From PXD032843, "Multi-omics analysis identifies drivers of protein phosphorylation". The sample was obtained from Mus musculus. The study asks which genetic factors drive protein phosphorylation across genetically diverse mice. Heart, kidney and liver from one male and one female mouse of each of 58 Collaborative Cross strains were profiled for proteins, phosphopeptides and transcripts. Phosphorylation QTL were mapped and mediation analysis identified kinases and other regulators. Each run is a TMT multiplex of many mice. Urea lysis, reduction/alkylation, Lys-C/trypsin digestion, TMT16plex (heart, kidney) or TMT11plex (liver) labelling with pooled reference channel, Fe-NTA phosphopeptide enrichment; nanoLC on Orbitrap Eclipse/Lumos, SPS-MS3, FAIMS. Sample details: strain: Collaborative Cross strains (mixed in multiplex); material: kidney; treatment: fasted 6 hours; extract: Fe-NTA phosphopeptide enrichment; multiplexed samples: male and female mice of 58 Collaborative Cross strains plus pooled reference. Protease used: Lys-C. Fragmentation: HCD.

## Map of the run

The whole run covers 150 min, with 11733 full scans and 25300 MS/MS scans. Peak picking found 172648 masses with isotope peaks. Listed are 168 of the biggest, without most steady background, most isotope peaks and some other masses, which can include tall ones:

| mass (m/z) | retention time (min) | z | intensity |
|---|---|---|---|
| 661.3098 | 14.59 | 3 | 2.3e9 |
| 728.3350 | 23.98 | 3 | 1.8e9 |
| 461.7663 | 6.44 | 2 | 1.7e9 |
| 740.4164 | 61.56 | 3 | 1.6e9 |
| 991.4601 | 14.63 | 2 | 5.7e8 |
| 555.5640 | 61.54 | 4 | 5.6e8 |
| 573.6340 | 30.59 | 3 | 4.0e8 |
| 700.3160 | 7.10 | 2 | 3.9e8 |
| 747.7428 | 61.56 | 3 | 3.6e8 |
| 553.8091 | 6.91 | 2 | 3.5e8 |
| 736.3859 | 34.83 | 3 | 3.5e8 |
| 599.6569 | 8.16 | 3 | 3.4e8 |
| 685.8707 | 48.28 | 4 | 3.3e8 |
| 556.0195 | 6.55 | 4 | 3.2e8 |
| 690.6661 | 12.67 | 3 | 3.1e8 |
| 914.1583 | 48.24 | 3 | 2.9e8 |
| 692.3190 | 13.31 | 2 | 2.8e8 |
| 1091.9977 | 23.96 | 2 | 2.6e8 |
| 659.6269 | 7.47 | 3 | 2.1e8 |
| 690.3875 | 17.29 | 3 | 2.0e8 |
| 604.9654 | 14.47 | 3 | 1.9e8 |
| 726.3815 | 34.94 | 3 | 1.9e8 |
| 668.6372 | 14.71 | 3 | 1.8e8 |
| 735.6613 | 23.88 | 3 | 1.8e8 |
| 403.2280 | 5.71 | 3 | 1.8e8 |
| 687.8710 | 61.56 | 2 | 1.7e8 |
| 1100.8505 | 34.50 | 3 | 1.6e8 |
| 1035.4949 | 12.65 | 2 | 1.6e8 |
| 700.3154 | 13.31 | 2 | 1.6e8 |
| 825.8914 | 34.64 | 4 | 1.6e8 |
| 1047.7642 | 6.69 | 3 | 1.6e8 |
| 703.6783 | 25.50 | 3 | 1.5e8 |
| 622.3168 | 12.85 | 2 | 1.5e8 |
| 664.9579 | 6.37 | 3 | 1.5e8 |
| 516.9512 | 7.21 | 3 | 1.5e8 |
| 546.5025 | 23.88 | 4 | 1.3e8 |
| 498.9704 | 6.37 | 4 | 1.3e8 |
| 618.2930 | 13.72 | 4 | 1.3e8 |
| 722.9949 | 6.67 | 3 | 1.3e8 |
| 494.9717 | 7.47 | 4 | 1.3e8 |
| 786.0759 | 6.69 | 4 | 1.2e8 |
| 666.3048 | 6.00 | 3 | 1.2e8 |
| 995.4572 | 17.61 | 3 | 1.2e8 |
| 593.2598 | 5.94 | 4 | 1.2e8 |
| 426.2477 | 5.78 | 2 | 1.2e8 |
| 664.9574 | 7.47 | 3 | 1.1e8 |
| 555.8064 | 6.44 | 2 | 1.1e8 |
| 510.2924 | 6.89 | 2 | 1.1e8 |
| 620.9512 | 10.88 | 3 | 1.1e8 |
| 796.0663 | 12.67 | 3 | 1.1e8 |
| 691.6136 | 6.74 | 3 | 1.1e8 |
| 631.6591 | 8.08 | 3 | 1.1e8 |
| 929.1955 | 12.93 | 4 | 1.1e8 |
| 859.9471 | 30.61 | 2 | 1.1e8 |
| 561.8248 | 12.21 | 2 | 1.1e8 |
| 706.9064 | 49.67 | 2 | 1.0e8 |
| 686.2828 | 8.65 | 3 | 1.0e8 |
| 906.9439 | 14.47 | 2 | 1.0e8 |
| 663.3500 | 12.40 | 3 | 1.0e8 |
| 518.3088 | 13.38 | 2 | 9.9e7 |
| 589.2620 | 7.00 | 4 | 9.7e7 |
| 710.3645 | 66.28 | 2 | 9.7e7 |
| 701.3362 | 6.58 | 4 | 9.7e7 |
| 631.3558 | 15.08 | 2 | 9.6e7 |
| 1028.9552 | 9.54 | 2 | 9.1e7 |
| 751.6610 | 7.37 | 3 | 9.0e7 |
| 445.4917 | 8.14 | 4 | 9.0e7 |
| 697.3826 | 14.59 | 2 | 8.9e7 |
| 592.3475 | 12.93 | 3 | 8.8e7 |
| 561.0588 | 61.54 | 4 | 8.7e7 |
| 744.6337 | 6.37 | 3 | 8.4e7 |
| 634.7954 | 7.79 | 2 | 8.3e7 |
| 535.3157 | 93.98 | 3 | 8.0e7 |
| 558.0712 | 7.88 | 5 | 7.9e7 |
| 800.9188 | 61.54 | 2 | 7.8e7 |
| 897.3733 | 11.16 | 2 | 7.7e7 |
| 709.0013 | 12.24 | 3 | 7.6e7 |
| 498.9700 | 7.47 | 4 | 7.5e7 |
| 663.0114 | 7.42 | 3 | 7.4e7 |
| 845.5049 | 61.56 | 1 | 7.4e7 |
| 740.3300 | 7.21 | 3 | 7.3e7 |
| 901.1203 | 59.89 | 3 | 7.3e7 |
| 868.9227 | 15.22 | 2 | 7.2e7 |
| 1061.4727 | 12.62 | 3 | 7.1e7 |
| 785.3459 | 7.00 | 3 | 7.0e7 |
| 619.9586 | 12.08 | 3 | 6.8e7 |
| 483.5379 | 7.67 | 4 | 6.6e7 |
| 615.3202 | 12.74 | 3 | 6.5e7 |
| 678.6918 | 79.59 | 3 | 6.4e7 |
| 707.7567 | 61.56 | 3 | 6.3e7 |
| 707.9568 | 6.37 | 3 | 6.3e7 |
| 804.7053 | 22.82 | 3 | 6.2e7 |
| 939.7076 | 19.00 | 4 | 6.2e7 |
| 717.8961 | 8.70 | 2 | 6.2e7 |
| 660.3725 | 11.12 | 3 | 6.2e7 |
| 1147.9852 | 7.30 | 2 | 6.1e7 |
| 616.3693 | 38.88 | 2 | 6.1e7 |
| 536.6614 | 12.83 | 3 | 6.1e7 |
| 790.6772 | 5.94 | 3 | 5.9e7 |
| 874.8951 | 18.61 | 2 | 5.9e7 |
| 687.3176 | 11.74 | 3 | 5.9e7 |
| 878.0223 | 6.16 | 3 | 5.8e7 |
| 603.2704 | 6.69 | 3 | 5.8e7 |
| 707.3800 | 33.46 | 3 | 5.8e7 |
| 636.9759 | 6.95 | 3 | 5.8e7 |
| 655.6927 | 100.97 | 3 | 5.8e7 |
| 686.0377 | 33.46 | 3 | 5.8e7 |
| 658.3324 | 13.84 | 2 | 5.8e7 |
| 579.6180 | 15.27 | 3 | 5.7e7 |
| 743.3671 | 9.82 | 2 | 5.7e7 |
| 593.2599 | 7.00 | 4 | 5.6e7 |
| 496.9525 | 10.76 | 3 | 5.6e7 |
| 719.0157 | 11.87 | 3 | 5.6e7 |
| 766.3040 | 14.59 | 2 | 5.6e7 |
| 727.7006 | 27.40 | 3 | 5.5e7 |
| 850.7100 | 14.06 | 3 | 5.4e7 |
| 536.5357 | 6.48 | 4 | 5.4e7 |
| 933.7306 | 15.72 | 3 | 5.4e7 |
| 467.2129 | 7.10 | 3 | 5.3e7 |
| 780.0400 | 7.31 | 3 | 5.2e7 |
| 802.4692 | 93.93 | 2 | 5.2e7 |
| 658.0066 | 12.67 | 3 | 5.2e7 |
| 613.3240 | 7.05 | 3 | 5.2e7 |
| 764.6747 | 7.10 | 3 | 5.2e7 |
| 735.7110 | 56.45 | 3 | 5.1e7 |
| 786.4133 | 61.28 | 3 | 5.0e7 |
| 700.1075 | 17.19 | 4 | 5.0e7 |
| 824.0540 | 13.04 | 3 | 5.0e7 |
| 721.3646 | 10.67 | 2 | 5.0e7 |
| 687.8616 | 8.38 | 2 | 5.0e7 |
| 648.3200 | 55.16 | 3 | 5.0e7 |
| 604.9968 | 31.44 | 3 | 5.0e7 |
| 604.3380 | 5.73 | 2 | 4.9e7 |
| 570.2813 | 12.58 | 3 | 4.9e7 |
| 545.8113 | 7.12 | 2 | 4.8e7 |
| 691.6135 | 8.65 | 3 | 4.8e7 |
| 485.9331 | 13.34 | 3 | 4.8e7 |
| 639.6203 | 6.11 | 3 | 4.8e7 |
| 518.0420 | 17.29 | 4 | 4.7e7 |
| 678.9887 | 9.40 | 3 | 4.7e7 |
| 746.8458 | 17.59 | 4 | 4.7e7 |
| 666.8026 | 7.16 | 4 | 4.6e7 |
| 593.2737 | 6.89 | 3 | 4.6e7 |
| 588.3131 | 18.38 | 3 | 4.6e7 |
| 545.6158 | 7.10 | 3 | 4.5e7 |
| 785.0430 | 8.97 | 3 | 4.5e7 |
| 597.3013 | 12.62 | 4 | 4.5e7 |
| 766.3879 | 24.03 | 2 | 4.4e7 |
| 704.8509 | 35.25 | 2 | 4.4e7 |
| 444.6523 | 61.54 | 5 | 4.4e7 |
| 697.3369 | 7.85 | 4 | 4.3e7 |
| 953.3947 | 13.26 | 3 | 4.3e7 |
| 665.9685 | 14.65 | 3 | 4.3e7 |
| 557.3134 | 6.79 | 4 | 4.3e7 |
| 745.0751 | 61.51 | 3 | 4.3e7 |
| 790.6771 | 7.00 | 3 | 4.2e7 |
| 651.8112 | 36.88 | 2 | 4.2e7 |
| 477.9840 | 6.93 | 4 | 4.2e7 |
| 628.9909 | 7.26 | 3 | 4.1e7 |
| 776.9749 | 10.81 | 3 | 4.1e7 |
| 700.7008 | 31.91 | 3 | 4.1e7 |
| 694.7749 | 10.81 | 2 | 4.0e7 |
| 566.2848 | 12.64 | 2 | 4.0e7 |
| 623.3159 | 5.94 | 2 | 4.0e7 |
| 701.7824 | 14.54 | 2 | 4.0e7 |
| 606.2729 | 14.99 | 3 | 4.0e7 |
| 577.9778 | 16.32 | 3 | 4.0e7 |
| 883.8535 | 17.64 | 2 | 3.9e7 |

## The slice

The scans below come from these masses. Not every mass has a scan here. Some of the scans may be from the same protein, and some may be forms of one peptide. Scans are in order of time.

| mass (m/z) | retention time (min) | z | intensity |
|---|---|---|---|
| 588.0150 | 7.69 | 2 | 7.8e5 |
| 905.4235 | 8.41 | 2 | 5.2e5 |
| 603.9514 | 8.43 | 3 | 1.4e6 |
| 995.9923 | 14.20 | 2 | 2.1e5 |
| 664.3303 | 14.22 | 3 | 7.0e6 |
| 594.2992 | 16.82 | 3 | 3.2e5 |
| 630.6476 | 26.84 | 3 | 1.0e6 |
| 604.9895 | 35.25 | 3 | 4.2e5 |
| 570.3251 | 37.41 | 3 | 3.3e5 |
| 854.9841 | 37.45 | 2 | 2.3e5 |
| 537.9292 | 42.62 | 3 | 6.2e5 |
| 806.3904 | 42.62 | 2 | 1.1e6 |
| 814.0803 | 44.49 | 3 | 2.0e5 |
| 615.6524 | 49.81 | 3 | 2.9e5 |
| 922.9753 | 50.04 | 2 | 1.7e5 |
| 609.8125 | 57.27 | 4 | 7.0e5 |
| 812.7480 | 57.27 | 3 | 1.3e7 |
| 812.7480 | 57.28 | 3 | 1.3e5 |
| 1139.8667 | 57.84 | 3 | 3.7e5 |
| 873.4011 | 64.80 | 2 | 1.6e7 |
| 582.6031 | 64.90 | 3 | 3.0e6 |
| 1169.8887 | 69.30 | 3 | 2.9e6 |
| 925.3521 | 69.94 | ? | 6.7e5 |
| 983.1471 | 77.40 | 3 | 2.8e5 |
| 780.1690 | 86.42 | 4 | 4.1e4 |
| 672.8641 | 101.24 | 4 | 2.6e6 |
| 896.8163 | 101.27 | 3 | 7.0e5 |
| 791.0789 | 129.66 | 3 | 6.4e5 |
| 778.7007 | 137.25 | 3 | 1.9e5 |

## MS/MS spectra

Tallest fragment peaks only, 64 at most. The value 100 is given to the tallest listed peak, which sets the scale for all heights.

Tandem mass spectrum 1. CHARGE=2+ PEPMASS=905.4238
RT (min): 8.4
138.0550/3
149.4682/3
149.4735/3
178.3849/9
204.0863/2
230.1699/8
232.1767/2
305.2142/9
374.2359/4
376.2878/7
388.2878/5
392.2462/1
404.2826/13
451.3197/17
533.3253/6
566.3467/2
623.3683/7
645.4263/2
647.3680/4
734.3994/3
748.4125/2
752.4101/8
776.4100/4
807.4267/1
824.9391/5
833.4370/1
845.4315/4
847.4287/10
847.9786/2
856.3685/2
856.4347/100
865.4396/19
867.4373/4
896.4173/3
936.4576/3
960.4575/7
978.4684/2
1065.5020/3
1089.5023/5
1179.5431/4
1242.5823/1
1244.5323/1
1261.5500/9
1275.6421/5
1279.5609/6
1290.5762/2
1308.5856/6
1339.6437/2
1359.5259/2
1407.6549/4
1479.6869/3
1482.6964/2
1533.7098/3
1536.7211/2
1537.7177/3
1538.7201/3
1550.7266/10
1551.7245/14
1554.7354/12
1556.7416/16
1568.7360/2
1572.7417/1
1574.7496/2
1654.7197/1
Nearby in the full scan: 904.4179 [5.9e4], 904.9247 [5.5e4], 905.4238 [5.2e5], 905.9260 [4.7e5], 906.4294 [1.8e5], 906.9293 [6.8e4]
ID: (tmtpro)-VENES(ph)DEGDK(tmtpro)
Chance of being right: 99%
What each peak is: y1 at 451.32, y2 at 566.35, y3 at 623.37, y4 at 752.41, y5 at 867.44, b1 at 404.28, b2 at 533.33, b3 at 647.37, b4 at 776.41, b9 at 1359.53, y4-H2O at 734.40, y6-H3PO4 at 936.46, y7-H3PO4 at 1065.50, y8-H3PO4 at 1179.54, y9-H3PO4 at 1308.59, b5-H3PO4 at 845.43, b6-H3PO4 at 960.46, b7-H3PO4 at 1089.50, b9-H3PO4 at 1261.55, a1 at 376.29, a4 at 748.41, p-H3PO4^2 at 856.43, p-H2O^2 at 896.42, tag ion at 305.21

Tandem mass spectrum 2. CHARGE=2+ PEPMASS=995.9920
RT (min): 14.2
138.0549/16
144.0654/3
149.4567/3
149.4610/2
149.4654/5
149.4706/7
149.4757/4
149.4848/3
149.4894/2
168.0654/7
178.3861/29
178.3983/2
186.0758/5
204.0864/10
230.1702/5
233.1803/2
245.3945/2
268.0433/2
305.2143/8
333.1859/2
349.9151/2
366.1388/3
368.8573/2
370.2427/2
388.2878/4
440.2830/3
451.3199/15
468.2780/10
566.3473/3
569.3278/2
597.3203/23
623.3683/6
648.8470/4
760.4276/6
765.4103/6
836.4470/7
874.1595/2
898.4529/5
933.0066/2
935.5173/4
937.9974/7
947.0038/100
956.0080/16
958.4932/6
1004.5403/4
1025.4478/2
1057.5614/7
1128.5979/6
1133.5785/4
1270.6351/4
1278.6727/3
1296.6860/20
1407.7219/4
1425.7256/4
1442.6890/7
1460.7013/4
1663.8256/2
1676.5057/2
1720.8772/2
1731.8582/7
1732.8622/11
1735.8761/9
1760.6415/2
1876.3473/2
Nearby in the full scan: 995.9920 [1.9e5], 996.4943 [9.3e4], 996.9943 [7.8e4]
ID: (tmtpro)-YEPAAVS(ph)EHGDK(tmtpro)
Chance of being right: 99%
What each peak is: y1 at 451.32, y2 at 566.35, y3 at 623.37, y4 at 760.43, b1 at 468.28, b2 at 597.32, b4 at 765.41, b5 at 836.45, b6 at 935.52, y6-H3PO4 at 958.49, y7-H3PO4 at 1057.56, y8-H3PO4 at 1128.60, y10-H3PO4 at 1296.69, y10-H3PO4^2 at 648.85, y11-H3PO4 at 1425.73, b7-H3PO4 at 1004.54, b8-H3PO4 at 1133.58, b9-H3PO4 at 1270.64, b11-H3PO4 at 1442.69, a1 at 440.28, a2 at 569.33, p-H3PO4^2 at 947.00, tag ion at 305.21

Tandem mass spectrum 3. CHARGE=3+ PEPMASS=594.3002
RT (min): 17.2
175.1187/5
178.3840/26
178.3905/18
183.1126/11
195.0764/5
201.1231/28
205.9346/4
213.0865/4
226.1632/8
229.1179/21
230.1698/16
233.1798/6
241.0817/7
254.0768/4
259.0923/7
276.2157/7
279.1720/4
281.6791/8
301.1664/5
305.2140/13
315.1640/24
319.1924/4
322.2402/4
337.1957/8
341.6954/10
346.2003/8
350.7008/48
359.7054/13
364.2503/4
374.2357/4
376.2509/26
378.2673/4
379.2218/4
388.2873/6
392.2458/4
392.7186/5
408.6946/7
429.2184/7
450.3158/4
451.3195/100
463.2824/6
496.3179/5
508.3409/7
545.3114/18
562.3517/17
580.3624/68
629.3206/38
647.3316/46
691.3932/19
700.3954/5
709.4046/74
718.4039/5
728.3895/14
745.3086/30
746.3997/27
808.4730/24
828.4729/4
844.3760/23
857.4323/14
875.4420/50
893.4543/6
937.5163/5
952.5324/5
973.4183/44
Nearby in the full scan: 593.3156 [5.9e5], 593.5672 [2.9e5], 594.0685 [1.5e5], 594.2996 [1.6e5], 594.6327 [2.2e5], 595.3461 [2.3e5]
ID: (tmtpro)-ASS(ph)DVEVEEK(tmtpro)
Chance of being right: 90%
Next best: (tmtpro)-AS(ph)SDVEVEEK(tmtpro), 5%
What each peak is, assuming the first: y1 at 451.32, y1^2 at 226.16, y2 at 580.36, y3 at 709.40, y4 at 808.47, y5 at 937.52, b1 at 376.25, b2 at 463.28, b4 at 745.31, b5 at 844.38, b6 at 973.42, y2-H2O at 562.35, y2-H2O^2 at 281.68, y3-H2O at 691.39, y3-H2O^2 at 346.20, b4-H3PO4 at 647.33, b5-H3PO4 at 746.40, b6-H3PO4 at 875.44, int. VE-CO at 201.12, int. VE at 229.12, int. EE-H2O at 241.08, int. EE at 259.09, tag ion at 305.21

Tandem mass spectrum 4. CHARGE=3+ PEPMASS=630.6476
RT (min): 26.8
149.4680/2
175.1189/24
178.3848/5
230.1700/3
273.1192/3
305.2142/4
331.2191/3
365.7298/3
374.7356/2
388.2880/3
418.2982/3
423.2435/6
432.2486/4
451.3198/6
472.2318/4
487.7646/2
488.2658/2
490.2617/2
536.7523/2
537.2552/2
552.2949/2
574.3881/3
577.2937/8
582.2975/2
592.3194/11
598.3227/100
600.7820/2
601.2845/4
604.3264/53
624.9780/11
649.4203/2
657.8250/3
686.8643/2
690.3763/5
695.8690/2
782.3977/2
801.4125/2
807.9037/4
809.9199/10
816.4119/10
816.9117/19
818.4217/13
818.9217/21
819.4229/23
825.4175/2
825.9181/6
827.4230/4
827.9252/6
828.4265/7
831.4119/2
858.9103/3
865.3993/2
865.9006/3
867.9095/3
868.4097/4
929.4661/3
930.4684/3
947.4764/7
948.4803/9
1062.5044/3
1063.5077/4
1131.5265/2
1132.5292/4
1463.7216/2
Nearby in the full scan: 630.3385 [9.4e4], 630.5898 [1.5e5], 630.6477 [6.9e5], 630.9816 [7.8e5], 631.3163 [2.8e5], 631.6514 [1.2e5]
ID: no confident match

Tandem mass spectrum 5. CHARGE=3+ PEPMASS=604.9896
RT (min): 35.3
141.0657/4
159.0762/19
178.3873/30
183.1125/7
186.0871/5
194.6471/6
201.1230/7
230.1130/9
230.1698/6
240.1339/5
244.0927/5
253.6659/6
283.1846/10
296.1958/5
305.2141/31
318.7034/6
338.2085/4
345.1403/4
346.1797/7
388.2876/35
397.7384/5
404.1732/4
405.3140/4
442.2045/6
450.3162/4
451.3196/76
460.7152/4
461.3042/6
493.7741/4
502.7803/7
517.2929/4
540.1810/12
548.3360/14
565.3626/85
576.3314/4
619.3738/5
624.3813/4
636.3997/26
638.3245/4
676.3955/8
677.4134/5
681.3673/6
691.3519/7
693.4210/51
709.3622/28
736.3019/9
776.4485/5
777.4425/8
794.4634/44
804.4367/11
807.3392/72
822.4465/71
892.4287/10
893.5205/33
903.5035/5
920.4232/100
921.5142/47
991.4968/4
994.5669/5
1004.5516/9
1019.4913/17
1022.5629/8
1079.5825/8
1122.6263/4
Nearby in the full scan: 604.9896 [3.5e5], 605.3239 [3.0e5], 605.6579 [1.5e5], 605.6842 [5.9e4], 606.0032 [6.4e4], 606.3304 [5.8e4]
ID: (ac)-S(ph)SSRPVALVTGANK(tmtpro)
Chance of being right: 60%
Next best: (ac)-SS(ph)SRPVALVTGANK(tmtpro), 20%; (ac)-SSS(ph)RPVALVTGANK(tmtpro), 20%
What each peak is, assuming the first: y1 at 451.32, y2 at 565.36, y2^2 at 283.18, y3 at 636.40, y3^2 at 318.70, y4 at 693.42, y5 at 794.46, y5^2 at 397.74, b4 at 540.18, b6 at 736.30, b7 at 807.34, b7^2 at 404.17, b8 at 920.42, b8^2 at 460.72, b9 at 1019.49, y2-NH3 at 548.34, y3-NH3 at 619.37, y4-NH3 at 676.40, y5-NH3 at 777.44, b4-H3PO4 at 442.20, b6-H3PO4 at 638.32, b7-H3PO4 at 709.36, b8-H3PO4 at 822.45, b9-H3PO4 at 921.51, b10-H3PO4 at 1022.56, b11-H3PO4 at 1079.58, a8 at 892.43, a9 at 991.50, int. TG-H2O at 141.07, int. TG at 159.08, int. VT-H2O at 183.11, int. AN at 186.09, int. VT at 201.12, int. TGA at 230.11, tag ion at 305.21

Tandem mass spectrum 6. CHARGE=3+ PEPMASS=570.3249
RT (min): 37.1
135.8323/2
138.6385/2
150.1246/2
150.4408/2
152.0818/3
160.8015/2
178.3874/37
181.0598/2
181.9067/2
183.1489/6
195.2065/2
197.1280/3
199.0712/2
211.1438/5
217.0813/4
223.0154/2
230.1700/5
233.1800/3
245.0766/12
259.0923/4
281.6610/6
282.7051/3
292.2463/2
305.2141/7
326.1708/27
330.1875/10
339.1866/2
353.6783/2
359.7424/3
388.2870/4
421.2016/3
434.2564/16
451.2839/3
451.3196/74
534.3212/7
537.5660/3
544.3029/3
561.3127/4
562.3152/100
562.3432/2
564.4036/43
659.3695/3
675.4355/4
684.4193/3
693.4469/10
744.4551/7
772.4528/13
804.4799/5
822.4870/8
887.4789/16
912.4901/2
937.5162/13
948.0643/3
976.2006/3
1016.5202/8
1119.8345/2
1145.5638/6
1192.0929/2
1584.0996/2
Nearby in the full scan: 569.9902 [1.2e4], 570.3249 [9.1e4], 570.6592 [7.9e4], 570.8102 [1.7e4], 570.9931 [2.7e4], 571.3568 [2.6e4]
ID: (tmtpro)-EQPLDEELK(tmtpro)
Chance of being right: 99%
What each peak is: y1 at 451.32, y2 at 564.40, y2^2 at 282.71, y3 at 693.45, y4 at 822.49, y5 at 937.52, b1 at 434.26, b2 at 562.32, b3 at 659.37, b4 at 772.45, b5 at 887.48, b6 at 1016.52, b7 at 1145.56, y3-H2O at 675.44, y4-H2O at 804.48, b2-H2O at 544.30, a2 at 534.32, a4 at 744.46, int. PL-CO at 183.15, int. PL at 211.14, int. DE-CO at 217.08, int. DE at 245.08, int. EE at 259.09, int. PLD at 326.17, tag ion at 305.21

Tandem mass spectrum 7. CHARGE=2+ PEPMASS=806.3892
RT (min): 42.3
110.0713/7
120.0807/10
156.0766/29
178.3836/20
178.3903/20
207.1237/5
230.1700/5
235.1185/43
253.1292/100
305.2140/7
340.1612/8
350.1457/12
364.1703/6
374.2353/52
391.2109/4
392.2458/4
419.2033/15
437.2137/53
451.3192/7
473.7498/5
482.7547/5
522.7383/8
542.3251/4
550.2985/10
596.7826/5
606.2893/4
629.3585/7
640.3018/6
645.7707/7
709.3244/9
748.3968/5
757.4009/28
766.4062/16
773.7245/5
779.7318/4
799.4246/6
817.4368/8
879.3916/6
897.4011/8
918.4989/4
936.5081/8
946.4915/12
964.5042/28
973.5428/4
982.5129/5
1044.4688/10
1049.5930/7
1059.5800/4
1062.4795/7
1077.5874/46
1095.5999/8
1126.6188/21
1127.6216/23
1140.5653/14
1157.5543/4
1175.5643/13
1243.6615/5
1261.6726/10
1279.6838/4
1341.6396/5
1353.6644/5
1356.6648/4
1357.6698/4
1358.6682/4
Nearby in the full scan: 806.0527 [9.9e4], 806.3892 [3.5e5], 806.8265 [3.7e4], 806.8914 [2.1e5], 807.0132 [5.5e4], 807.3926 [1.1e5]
ID: (tmtpro)-S(ph)PASSTFLPSPH
Chance of being right: 99%
What each peak is: y1 at 156.08, y2 at 253.13, y3 at 340.16, y4 at 437.21, y5 at 550.30, y11 at 1140.57, b3 at 640.30, b7 at 1062.48, b8 at 1175.56, y2-H2O at 235.12, y4-H2O at 419.20, b3-H3PO4 at 542.33, b4-H3PO4 at 629.36, b4-H2O at 709.32, b6-H3PO4 at 817.44, b6-H2O at 897.40, b7-H3PO4 at 964.50, b7-H2O at 1044.47, b8-H3PO4 at 1077.59, b8-H2O at 1157.55, b10-H3PO4 at 1261.67, b10-H2O at 1341.64, p-H3PO4^2 at 757.40, Imm-H at 110.07, Imm-F at 120.08, tag ion at 305.21

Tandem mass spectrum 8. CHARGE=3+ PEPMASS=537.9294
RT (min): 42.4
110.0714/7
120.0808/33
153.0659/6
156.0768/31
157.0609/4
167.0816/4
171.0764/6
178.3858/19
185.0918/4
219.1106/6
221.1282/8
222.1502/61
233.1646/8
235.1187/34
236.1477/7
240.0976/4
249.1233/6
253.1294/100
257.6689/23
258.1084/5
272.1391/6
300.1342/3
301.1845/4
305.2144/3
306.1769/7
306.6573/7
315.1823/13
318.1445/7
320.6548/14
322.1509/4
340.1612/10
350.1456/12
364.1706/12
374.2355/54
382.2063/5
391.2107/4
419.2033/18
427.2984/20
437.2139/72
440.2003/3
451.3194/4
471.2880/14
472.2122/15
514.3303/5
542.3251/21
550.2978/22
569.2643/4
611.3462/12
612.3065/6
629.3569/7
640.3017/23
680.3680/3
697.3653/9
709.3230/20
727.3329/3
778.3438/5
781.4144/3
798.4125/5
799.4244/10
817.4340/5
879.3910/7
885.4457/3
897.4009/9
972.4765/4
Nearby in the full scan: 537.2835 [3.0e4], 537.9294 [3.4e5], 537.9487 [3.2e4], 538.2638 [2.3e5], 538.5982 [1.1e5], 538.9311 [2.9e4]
The same neutral mass as scan 7, at another charge and at about the same time. Recurring here: scan 7's b3, y1, y2, y3, y4 and y5.
ID: (tmtpro)-S(ph)PASSTFLPSPH
Chance of being right: 99%
What each peak is: y1 at 156.08, y2 at 253.13, y3 at 340.16, y4 at 437.21, y4^2 at 219.11, y5 at 550.30, y6 at 697.37, y7 at 798.41, y8 at 885.45, y9 at 972.48, b1 at 472.21, b2 at 569.26, b3 at 640.30, b4 at 727.33, y2-H2O at 235.12, y3-H2O at 322.15, y4-H2O at 419.20, b2-H3PO4 at 471.29, b3-H3PO4 at 542.33, b4-H3PO4 at 629.36, b4-H2O at 709.32, b6-H3PO4 at 817.43, b6-H2O at 897.40, a3 at 612.31, int. PS-H2O at 167.08, int. PS at 185.09, int. TF-CO at 221.13, int. TF at 249.12, Imm-H at 110.07, Imm-F at 120.08, tag ion at 305.21

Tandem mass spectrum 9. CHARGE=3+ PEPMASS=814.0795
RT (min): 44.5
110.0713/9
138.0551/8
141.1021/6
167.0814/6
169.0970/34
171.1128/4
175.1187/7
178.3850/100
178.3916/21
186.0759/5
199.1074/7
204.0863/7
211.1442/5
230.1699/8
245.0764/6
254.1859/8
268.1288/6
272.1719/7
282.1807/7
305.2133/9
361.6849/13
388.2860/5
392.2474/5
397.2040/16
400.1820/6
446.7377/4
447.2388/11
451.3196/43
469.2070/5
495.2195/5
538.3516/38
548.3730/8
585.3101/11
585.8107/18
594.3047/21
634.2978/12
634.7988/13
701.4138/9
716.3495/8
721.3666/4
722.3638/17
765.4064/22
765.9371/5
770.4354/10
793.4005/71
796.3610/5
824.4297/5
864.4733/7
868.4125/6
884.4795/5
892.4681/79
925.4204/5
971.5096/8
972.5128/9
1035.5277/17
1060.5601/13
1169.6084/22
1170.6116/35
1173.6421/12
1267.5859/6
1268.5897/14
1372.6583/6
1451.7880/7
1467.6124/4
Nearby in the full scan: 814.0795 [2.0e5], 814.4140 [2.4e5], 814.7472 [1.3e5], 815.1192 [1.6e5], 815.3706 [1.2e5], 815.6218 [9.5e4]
ID: (tmtpro)-SSDQAVPAIPTSNS(ph)YSK(tmtpro)
Chance of being right: 98%
What each peak is: y1 at 451.32, y2 at 538.35, y3 at 701.41, y4 at 868.41, y8 at 1267.59, y8^2 at 634.30, b1 at 392.25, b3 at 594.30, b4 at 722.36, b5 at 793.40, b6 at 892.47, b8 at 1060.56, b9 at 1173.64, y4-H3PO4 at 770.44, y5-H3PO4 at 884.48, y8-H3PO4 at 1169.61, y8-H3PO4^2 at 585.31, b7-H2O at 971.51, a5 at 765.41, a6 at 864.47, int. PA-CO at 141.10, int. PA at 169.10, int. AV at 171.11, int. PT at 199.11, int. IP at 211.14, int. PAI at 282.18, int. PTSN at 400.18, tag ion at 305.21, y8^2 iso1 at 634.80, b7-H2O iso1 at 972.51

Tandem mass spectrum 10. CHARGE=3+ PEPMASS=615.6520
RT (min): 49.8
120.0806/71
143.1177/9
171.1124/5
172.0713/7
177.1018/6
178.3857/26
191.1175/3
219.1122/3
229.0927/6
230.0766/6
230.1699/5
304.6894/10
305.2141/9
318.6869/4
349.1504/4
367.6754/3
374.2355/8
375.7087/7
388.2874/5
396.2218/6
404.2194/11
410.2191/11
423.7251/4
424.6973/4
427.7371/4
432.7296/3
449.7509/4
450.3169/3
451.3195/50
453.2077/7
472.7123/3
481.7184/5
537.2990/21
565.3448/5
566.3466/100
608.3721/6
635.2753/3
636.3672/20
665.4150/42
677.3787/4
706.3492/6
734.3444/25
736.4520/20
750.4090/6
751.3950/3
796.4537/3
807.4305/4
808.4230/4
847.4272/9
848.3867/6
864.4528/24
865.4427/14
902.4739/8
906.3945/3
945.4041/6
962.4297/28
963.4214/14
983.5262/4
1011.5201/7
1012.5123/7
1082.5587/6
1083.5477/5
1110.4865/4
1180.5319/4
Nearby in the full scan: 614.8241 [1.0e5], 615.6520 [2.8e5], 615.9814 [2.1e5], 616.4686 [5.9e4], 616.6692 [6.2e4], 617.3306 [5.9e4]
ID: (tmtpro)-S(ph)YVNGGFAVDK(tmtpro)
Chance of being right: 99%
What each peak is: y1 at 451.32, y2 at 566.35, y3 at 665.42, y4 at 736.45, b2 at 635.28, b3 at 734.34, b4 at 848.39, b6 at 962.43, b8 at 1180.53, b2-H3PO4 at 537.30, b3-H3PO4 at 636.37, b4-H3PO4 at 750.41, b5-H3PO4 at 807.43, b6-H3PO4 at 864.45, b6-NH3 at 945.40, b7-H3PO4 at 1011.52, b8-H3PO4 at 1082.56, a3 at 706.35, int. AV-CO at 143.12, int. AV at 171.11, int. NG at 172.07, int. FA-CO at 191.12, int. FA at 219.11, int. NGG at 229.09, Imm-F at 120.08, tag ion at 305.21, b6-H3PO4 iso1 at 865.44, b6 iso1 at 963.42, b7-H3PO4 iso1 at 1012.51, b8-H3PO4 iso1 at 1083.55

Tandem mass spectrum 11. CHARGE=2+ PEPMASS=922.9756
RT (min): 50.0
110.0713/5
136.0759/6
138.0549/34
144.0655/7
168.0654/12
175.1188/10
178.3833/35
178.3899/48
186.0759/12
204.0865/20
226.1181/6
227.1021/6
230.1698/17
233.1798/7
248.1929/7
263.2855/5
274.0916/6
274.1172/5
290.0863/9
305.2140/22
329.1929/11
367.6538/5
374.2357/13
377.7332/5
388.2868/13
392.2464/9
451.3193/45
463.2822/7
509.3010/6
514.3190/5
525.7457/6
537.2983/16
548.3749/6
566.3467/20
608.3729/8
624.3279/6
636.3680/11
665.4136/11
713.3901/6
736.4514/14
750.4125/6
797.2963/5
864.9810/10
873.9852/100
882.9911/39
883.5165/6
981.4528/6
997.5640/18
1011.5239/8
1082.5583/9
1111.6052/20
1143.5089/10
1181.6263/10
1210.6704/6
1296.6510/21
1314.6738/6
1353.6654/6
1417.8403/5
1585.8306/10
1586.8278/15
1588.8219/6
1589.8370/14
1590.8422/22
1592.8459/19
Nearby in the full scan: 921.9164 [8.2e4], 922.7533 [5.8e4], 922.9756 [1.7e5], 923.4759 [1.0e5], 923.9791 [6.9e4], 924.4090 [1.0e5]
Same neutral mass as scan 10, at another charge and at about the same time. Recurring here: that scan's y1, y2, y3 and y4.
ID: (tmtpro)-S(ph)YVNGGFAVDK(tmtpro)
Chance of being right: 99%
What each peak is: y1 at 451.32, y2 at 566.35, y3 at 665.41, y4 at 736.45, y5 at 883.52, y7 at 997.56, y8 at 1111.61, y9 at 1210.67, b2-H3PO4 at 537.30, b3-H3PO4 at 636.37, b4-H3PO4 at 750.41, b7-H3PO4 at 1011.52, b8-H3PO4 at 1082.56, b9-H3PO4 at 1181.63, b10-H3PO4 at 1296.65, p-H3PO4^2 at 873.99, Imm-Y at 136.08, tag ion at 305.21

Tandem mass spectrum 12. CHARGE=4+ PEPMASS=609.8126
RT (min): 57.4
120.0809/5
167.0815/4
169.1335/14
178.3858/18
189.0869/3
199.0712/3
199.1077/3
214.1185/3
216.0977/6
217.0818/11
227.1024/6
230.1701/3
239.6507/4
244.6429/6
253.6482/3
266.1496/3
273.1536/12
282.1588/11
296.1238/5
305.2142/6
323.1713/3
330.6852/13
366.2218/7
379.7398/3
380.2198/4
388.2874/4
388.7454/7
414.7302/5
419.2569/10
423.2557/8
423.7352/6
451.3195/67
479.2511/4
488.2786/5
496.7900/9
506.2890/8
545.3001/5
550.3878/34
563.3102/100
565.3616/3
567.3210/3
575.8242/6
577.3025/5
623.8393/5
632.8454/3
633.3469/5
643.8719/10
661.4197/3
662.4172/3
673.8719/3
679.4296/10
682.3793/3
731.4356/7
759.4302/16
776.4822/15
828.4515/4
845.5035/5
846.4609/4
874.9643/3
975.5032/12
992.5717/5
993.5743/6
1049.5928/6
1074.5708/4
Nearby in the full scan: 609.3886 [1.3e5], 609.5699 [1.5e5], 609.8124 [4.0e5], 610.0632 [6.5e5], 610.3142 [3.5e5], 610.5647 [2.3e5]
ID: (tmtpro)-NSGPVSEVNTGFS(ph)PEVK(tmtpro)
Chance of being right: 99%
What each peak is: y1 at 451.32, y2 at 550.39, y3 at 679.43, y4 at 776.48, y4^2 at 388.75, b1 at 419.26, b2 at 506.29, b3 at 563.31, b5 at 759.43, b6 at 846.46, b7 at 975.50, b8 at 1074.57, y3-H2O at 661.42, y4-H2O^2 at 379.74, y5-H3PO4 at 845.50, y5-H3PO4^2 at 423.26, y6-H3PO4 at 992.57, y6-H3PO4^2 at 496.79, y7-H3PO4 at 1049.59, y8-H3PO4^2 at 575.82, y9-H3PO4^2 at 632.85, y10-H3PO4^2 at 682.38, b2-H2O at 488.28, b3-H2O at 545.30, b6-H2O at 828.45, a5 at 731.44, int. SE-CO at 189.09, int. SE-H2O at 199.07, int. PE-CO at 199.11, int. VN at 214.12, int. NT at 216.10, int. SE at 217.08, int. PE at 227.10, Imm-F at 120.08, tag ion at 305.21, y6-H3PO4 iso1 at 993.57

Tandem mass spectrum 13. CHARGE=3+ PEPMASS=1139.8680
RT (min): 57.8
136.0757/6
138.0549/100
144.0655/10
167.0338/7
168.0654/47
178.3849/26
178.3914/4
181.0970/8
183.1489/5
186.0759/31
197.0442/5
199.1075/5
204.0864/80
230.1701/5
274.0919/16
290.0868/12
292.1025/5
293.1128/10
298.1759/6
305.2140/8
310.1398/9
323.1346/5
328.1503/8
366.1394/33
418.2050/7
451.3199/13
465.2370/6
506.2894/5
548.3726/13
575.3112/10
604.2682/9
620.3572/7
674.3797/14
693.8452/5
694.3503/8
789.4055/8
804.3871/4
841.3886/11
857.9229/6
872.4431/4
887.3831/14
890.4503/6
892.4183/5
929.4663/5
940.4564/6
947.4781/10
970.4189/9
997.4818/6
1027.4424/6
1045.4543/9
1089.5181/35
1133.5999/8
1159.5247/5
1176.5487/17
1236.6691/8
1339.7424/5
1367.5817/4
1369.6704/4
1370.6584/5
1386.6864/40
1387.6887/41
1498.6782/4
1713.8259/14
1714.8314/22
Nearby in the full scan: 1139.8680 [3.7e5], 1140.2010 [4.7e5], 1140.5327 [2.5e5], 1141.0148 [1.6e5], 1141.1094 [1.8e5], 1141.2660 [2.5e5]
ID: (tmtpro)-SNS(ph)VDTGPSSSLSTPTEPLSPTSSLGEERN
Chance of being right: 85%
Next best: (tmtpro)-S(ph)NSVDTGPSSSLSTPTEPLSPTSSLGEERN, 5%
What each peak is, assuming the first: y3 at 418.21, y5 at 604.27, y7 at 804.39, y10 at 1089.52, y11 at 1176.55, y13 at 1386.69, y13^2 at 693.85, y16 at 1713.83, b2 at 506.29, b5 at 887.38, b7 at 1045.45, y11-NH3 at 1159.52, y13-NH3 at 1369.67, b3-H3PO4 at 575.31, b4-H3PO4 at 674.38, b5-H3PO4 at 789.41, b6-H3PO4 at 890.45, b6-H2O at 970.42, b7-H3PO4 at 947.48, b7-H2O at 1027.44, b12-H2O at 1498.68, int. PLS at 298.18, int. PTE-H2O at 310.14, int. PTE at 328.15, tag ion at 305.21, y13^2 iso1 at 694.35, y13-NH3 iso1 at 1370.66, y13 iso1 at 1387.69, y16 iso1 at 1714.83

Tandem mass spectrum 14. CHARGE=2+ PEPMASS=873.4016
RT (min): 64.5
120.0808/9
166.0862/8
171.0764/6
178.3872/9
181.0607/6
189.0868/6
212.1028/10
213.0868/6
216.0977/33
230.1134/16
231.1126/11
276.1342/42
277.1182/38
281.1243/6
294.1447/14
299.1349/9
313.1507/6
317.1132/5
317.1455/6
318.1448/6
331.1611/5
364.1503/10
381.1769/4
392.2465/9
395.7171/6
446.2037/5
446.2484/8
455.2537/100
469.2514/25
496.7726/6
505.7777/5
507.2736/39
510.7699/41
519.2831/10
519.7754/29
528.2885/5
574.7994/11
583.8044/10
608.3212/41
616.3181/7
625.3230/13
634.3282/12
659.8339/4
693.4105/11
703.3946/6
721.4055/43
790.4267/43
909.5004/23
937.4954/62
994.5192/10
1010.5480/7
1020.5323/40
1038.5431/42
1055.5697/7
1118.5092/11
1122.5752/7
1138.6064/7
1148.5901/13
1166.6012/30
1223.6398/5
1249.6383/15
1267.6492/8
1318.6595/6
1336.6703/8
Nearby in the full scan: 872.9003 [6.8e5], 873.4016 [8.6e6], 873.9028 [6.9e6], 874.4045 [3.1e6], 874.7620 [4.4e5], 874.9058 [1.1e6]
ID: (tmtpro)-SDTIS(ph)FTQTSQF
Chance of being right: 99%
What each peak is: y1 at 166.09, y2 at 294.14, y3 at 381.18, b1 at 392.25, b2 at 507.27, b3 at 608.32, b4 at 721.41, y2-H2O at 276.13, y2-NH3 at 277.12, y3-NH3 at 364.15, b4-H2O at 703.39, b5-H3PO4 at 790.43, b6-H3PO4 at 937.50, b7-H3PO4 at 1038.54, b7-H2O at 1118.51, b8-H3PO4 at 1166.60, b9-H3PO4 at 1267.65, a4 at 693.41, int. QTS-H2O at 299.13, int. TQT-H2O at 313.15, int. QTS at 317.15, int. TQT at 331.16, Imm-F at 120.08

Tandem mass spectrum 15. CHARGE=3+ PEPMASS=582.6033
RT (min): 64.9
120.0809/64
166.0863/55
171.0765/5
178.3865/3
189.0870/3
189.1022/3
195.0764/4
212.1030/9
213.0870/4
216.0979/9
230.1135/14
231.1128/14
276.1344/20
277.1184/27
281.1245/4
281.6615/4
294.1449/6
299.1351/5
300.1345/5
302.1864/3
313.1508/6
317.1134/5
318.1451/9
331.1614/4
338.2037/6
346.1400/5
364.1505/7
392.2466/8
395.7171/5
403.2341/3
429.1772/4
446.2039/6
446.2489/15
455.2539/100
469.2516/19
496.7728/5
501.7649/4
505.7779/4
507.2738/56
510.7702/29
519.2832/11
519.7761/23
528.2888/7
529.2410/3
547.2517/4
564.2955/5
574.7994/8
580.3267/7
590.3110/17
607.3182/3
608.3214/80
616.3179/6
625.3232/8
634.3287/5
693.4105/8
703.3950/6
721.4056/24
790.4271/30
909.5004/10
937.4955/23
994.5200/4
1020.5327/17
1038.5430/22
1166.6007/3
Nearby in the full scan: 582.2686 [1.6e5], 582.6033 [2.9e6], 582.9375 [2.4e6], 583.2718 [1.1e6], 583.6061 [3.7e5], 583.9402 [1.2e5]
Same neutral mass as scan 14, at another charge and at about the same time. Shared peaks include scan 14's b1, b2, b3, b4, y1 and y2.
ID: (tmtpro)-SDTIS(ph)FTQTSQF
Chance of being right: 99%
What each peak is: y1 at 166.09, y2 at 294.14, b1 at 392.25, b2 at 507.27, b3 at 608.32, b4 at 721.41, y2-H2O at 276.13, y2-NH3 at 277.12, y3-NH3 at 364.15, b3-H2O at 590.31, b4-H2O at 703.40, b5-H3PO4 at 790.43, b6-H3PO4 at 937.50, b7-H3PO4 at 1038.54, b8-H3PO4 at 1166.60, a3 at 580.33, a4 at 693.41, int. TS-H2O at 171.08, int. TS at 189.09, int. TQ-H2O at 212.10, int. SQ at 216.10, int. TQ at 230.11, int. TQT-H2O at 313.15, int. TQT at 331.16, Imm-F at 120.08

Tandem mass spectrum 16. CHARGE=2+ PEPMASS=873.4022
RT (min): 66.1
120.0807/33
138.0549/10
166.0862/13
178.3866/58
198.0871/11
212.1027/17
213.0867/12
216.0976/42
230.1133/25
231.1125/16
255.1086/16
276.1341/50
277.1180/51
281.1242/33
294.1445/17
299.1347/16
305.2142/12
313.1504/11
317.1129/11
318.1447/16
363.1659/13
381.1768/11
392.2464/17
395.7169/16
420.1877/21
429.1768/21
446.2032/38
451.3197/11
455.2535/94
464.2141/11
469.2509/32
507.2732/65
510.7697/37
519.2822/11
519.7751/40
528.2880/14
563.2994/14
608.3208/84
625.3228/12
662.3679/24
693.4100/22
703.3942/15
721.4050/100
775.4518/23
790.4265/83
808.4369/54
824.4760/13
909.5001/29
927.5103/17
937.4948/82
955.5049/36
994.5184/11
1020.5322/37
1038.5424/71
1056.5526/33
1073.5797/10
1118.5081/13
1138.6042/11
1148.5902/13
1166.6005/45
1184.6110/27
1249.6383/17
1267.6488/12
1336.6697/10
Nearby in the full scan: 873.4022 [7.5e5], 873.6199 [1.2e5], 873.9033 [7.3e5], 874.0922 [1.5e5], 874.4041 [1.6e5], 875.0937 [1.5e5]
Same precursor as scan 14, but 2 min later. A modification may sit on another residue here, which would move the fragments between the two sites. Shared peaks include that scan's b1, b2, b3, b4, y1 and y2.
ID: (tmtpro)-SDTISFTQTS(ph)QF
Chance of being right: 80%
Next best: (tmtpro)-SDTISFTQT(ph)SQF, 15%
What each peak is, assuming the first: y1 at 166.09, y2 at 294.14, b1 at 392.25, b2 at 507.27, b3 at 608.32, b4 at 721.41, b5 at 808.44, b6 at 955.50, b7 at 1056.55, b8 at 1184.61, y2-H2O at 276.13, y2-NH3 at 277.12, y3-H3PO4 at 363.17, y4-H3PO4 at 464.21, b4-H2O at 703.39, b5-H2O at 790.43, b6-H2O at 937.49, b7-H2O at 1038.54, b8-H2O at 1166.60, b9-H2O at 1267.65, a4 at 693.41, a6 at 927.51, int. TQ-H2O at 212.10, int. TQ at 230.11, Imm-F at 120.08, tag ion at 305.21

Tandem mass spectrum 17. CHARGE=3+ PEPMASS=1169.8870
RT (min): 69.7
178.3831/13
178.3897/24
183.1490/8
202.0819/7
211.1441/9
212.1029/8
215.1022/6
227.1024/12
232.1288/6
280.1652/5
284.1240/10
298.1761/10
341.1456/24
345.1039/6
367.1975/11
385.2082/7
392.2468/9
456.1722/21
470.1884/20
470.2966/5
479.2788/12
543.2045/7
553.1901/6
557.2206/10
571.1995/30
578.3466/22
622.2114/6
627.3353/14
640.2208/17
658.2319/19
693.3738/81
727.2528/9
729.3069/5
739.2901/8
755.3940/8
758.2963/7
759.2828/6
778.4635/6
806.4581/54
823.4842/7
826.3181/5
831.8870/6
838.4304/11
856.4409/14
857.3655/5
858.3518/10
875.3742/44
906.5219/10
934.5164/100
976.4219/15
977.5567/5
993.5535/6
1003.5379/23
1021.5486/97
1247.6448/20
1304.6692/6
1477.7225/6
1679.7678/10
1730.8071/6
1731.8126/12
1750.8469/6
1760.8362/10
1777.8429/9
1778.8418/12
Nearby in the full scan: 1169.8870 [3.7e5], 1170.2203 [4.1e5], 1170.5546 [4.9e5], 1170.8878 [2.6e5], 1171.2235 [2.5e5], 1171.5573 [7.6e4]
ID: (tmtpro)-SSVDIQSPEGGDN(deam)SVPLSSIEQTPNEESSNV
Chance of being right: 70%
What each peak is: y2 at 232.13, y8 at 875.37, y9 at 976.42, y16 at 1730.81, b1 at 392.25, b2 at 479.28, b3 at 578.35, b4 at 693.37, b5 at 806.46, b6 at 934.52, b7 at 1021.55, b9 at 1247.64, b10 at 1304.67, b15 at 1777.84, y2-NH3 at 215.10, y8-H2O at 857.37, y8-NH3 at 858.35, b7-H2O at 1003.54, a5 at 778.46, a6 at 906.52, a7 at 993.55, int. PL-CO at 183.15, int. SN at 202.08, int. PL at 211.14, int. PN at 212.10, int. PE at 227.10, int. PLS-H2O at 280.17, int. PEG at 284.12, int. PLS at 298.18, int. PNE at 341.15, int. GGDN(deam) at 345.10, int. PLSS at 385.21, int. PEGGD at 456.17, int. PNEE at 470.19, int. PNEES at 557.22, int. PEGGDN(deam) at 571.20, int. PLSSIE at 627.34, y16 iso1 at 1731.81, b15 iso1 at 1778.84

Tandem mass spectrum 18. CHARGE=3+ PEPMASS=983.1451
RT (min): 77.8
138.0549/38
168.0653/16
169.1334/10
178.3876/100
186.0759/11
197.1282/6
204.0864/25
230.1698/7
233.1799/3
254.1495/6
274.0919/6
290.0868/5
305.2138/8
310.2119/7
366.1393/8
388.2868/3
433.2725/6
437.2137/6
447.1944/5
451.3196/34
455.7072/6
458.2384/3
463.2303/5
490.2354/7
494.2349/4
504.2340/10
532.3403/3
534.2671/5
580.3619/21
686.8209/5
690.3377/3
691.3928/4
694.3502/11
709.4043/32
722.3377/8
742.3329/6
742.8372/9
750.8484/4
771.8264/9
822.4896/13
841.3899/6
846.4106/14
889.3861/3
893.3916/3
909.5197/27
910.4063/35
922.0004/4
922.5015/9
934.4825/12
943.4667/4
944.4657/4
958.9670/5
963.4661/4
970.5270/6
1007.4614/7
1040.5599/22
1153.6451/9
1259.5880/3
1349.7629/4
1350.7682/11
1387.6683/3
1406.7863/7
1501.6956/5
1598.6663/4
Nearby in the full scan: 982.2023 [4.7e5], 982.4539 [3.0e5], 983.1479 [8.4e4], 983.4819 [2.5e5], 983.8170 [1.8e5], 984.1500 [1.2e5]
ID: (tmtpro)-QM(ox)NM(ox)S(ph)PPPGNAGPVIMSLEEK(tmtpro)
Chance of being right: 99%
What each peak is: y1 at 451.32, y2 at 580.36, y3 at 709.40, y4 at 822.49, y5 at 909.52, y6 at 1040.56, y7 at 1153.65, y9 at 1349.76, y10 at 1406.79, y15^2 at 922.00, y16^2 at 970.53, b1 at 433.27, b3 at 694.35, b4 at 841.39, b12 at 1598.67, y3-H2O at 691.39, b5-H3PO4 at 910.41, b6-H3PO4 at 1007.46, int. GPV at 254.15, int. PVI at 310.21, int. PPGNA at 437.21, int. PPPGN at 463.23, int. PPGNAG at 494.23, int. PPPGNA at 534.27, tag ion at 305.21, y15^2 iso1 at 922.50

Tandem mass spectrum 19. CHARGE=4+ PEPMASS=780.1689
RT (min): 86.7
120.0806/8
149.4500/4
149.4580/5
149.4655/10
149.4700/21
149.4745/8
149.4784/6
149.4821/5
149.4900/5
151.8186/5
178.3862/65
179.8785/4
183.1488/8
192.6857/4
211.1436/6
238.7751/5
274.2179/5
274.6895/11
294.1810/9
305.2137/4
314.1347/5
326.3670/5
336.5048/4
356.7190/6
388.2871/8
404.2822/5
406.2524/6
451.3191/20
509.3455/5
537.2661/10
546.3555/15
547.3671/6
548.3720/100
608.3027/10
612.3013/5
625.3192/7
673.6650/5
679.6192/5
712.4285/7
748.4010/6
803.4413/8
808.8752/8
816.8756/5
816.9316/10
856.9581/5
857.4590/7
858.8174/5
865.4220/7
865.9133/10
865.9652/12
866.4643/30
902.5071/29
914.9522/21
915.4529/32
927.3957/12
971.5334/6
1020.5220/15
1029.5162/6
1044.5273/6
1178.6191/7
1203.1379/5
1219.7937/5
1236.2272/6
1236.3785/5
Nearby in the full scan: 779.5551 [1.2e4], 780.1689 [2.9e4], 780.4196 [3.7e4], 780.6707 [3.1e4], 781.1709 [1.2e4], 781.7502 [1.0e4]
ID: (tmtpro)-VAAPC(cam)VPPSS(ph)HELVPITTETVPK(tmtpro)
Chance of being right: 45%
Next best: (tmtpro)-VAAPC(cam)VPPS(ph)SHELVPITTETVPK(tmtpro), 40%
What each peak is, assuming the first: y1 at 451.32, y2 at 548.37, y2^2 at 274.69, b1 at 404.28, b3 at 546.36, b5 at 803.44, b6 at 902.51, b12^2 at 808.88, b13^2 at 865.42, b14^2 at 914.95, b14-H3PO4^2 at 865.97, int. VPP at 294.18, tag ion at 305.21, b3 iso1 at 547.37, b13^2 iso1 at 865.91, b14^2 iso1 at 915.45

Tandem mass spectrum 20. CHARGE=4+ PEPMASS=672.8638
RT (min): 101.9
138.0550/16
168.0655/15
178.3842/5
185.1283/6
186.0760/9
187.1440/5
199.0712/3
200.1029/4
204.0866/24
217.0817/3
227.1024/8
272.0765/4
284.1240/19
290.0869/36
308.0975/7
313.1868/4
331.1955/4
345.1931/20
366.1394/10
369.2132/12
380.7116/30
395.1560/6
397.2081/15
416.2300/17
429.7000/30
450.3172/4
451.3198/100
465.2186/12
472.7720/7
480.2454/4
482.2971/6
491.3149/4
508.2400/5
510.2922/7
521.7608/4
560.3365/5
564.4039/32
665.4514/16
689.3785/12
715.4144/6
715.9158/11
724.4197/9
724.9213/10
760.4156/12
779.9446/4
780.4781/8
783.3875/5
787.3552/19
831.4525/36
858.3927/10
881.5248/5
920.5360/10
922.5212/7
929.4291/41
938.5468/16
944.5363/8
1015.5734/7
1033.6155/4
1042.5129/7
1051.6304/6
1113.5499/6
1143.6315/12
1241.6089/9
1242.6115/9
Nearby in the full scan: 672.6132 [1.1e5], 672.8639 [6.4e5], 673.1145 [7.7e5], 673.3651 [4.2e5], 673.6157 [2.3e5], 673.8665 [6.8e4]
ID: (tmtpro)-SVS(ph)EAALAQPEGLLGTDTLK(tmtpro)
Chance of being right: 95%
What each peak is: y1 at 451.32, y2 at 564.40, y3 at 665.45, y4 at 780.48, y5 at 881.52, y6 at 938.55, y7 at 1051.63, y11^2 at 724.42, b2 at 491.31, b4 at 787.36, b5 at 858.39, b6 at 929.43, b7 at 1042.51, b8 at 1113.55, b9 at 1241.61, y6-H2O at 920.54, y7-H2O at 1033.62, y11-H2O^2 at 715.41, b3-H3PO4 at 560.34, b4-H3PO4 at 689.38, b5-H3PO4 at 760.42, b6-H3PO4 at 831.45, b7-H3PO4 at 944.54, b8-H3PO4 at 1015.57, b9-H3PO4 at 1143.63, int. AL at 185.13, int. TD-H2O at 199.07, int. AQ at 200.10, int. TD at 217.08, int. PE at 227.10, int. PEG at 284.12, int. LAQ at 313.19, int. PEGL at 397.21, int. PEGLL at 510.29, y11-H2O^2 iso1 at 715.92, y11^2 iso1 at 724.92, b9 iso1 at 1242.61

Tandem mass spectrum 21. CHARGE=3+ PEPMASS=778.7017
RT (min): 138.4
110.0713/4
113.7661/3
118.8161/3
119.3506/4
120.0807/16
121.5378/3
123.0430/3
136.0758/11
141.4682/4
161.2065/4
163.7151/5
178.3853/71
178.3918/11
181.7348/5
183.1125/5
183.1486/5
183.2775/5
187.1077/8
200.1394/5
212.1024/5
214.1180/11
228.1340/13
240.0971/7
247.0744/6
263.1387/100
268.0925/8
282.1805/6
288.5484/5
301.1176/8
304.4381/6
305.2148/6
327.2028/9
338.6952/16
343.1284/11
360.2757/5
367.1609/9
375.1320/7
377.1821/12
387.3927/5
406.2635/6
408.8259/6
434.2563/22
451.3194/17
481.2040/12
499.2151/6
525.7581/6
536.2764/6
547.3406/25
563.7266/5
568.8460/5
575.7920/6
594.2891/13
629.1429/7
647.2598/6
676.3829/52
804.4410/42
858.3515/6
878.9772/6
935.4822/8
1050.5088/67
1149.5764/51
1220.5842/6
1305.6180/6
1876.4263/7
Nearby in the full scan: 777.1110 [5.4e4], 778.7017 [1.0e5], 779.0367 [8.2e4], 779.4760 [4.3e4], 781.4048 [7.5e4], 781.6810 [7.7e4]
ID: (tmtpro)-ELEQMDVSS(ph)EVNIVNPF
Chance of being right: 65%
Next best: (tmtpro)-ELEQMDVS(ph)SEVNIVNPF, 30%
What each peak is, assuming the first: y2 at 263.14, y3 at 377.18, b1 at 434.26, b2 at 547.34, b3 at 676.38, b4 at 804.44, b5 at 935.48, b6 at 1050.51, b7 at 1149.58, a1 at 406.26, int. VS at 187.11, int. NI-CO at 200.14, int. NP at 212.10, int. VN at 214.12, int. NI at 228.13, int. MD at 247.07, int. VNI at 327.20, int. QMD at 375.13, Imm-F at 120.08, tag ion at 305.21

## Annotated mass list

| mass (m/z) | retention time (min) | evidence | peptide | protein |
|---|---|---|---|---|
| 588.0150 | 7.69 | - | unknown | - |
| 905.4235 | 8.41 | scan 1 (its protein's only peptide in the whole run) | (tmtpro)-VENES(ph)DEGDK(tmtpro) | Smarcc1 (rests on one peptide) |
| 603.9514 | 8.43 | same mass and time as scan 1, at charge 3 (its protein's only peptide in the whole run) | (tmtpro)-VENES(ph)DEGDK(tmtpro) | Smarcc1 (rests on one peptide) |
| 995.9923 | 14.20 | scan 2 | (tmtpro)-YEPAAVS(ph)EHGDK(tmtpro) | Atp1a1 |
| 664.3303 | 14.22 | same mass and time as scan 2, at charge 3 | (tmtpro)-YEPAAVS(ph)EHGDK(tmtpro) | Atp1a1 |
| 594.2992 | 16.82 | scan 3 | (tmtpro)-ASS(ph)DVEVEEK(tmtpro) (site uncertain) | Psip1 |
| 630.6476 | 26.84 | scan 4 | unknown | - |
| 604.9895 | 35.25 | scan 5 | (ac)-S(ph)SSRPVALVTGANK(tmtpro) (site uncertain) | Cbr1 |
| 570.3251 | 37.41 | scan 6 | (tmtpro)-EQPLDEELK(tmtpro) | Atp1a1 |
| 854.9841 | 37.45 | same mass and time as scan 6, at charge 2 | (tmtpro)-EQPLDEELK(tmtpro) | Atp1a1 |
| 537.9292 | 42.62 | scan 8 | (tmtpro)-S(ph)PASSTFLPSPH | Tns1 |
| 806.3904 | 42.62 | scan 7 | (tmtpro)-S(ph)PASSTFLPSPH | Tns1 |
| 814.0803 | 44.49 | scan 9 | (tmtpro)-SSDQAVPAIPTSNS(ph)YSK(tmtpro) | Mark2 |
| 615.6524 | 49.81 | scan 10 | (tmtpro)-S(ph)YVNGGFAVDK(tmtpro) | Slc1a1 |
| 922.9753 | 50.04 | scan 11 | (tmtpro)-S(ph)YVNGGFAVDK(tmtpro) | Slc1a1 |
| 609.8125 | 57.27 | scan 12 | (tmtpro)-NSGPVSEVNTGFS(ph)PEVK(tmtpro) | Srrm2 |
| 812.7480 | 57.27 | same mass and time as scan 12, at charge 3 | (tmtpro)-NSGPVSEVNTGFS(ph)PEVK(tmtpro) | Srrm2 |
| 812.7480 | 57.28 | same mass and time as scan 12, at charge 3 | (tmtpro)-NSGPVSEVNTGFS(ph)PEVK(tmtpro) | Srrm2 |
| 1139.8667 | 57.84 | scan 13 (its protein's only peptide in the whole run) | (tmtpro)-SNS(ph)VDTGPSSSLSTPTEPLSPTSSLGEERN (site uncertain) | Gys1 (rests on one peptide) |
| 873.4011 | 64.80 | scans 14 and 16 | (tmtpro)-SDTIS(ph)FTQTSQF | Slc1a1 |
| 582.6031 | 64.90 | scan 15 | (tmtpro)-SDTIS(ph)FTQTSQF | Slc1a1 |
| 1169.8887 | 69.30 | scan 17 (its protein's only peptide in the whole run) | (tmtpro)-SSVDIQSPEGGDN(deam)SVPLSSIEQTPNEESSNV (uncertain) | Gypa, if the peptide is right (rests on one peptide) |
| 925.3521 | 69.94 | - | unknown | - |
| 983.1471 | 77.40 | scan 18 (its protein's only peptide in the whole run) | (tmtpro)-QM(ox)NM(ox)S(ph)PPPGNAGPVIMSLEEK(tmtpro) | Pabpn1 (rests on one peptide) |
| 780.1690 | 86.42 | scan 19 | (tmtpro)-VAAPC(cam)VPPSS(ph)HELVPITTETVPK(tmtpro) (site uncertain) | Tns1 |
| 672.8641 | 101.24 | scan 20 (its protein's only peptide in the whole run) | (tmtpro)-SVS(ph)EAALAQPEGLLGTDTLK(tmtpro) | Lipe (rests on one peptide) |
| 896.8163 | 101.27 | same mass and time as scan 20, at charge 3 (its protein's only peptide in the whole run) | (tmtpro)-SVS(ph)EAALAQPEGLLGTDTLK(tmtpro) | Lipe (rests on one peptide) |
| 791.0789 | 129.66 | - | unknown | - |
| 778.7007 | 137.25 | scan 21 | (tmtpro)-ELEQMDVSS(ph)EVNIVNPF (site uncertain) | Slc1a1 |

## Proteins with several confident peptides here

- Scans 2 and 6: 2 peptides of Sodium/potassium-transporting ATPase subunit alpha-1 (Atp1a1, Q8VDN2). These scans cover residues 10-21 and 527-535 of its 1023 residues.
- Scans 7, 8 and 19: 2 peptides of Tensin-1 (Tns1, E9Q0S6). These scans cover residues 104-126 and 971-982 of its 1888 residues.
- Scans 10, 11, 14, 15, 16 and 21: 3 peptides of Excitatory amino acid transporter 3 (Slc1a1, P51906). These scans cover residues 468-484 and 501-523 of its 523 residues.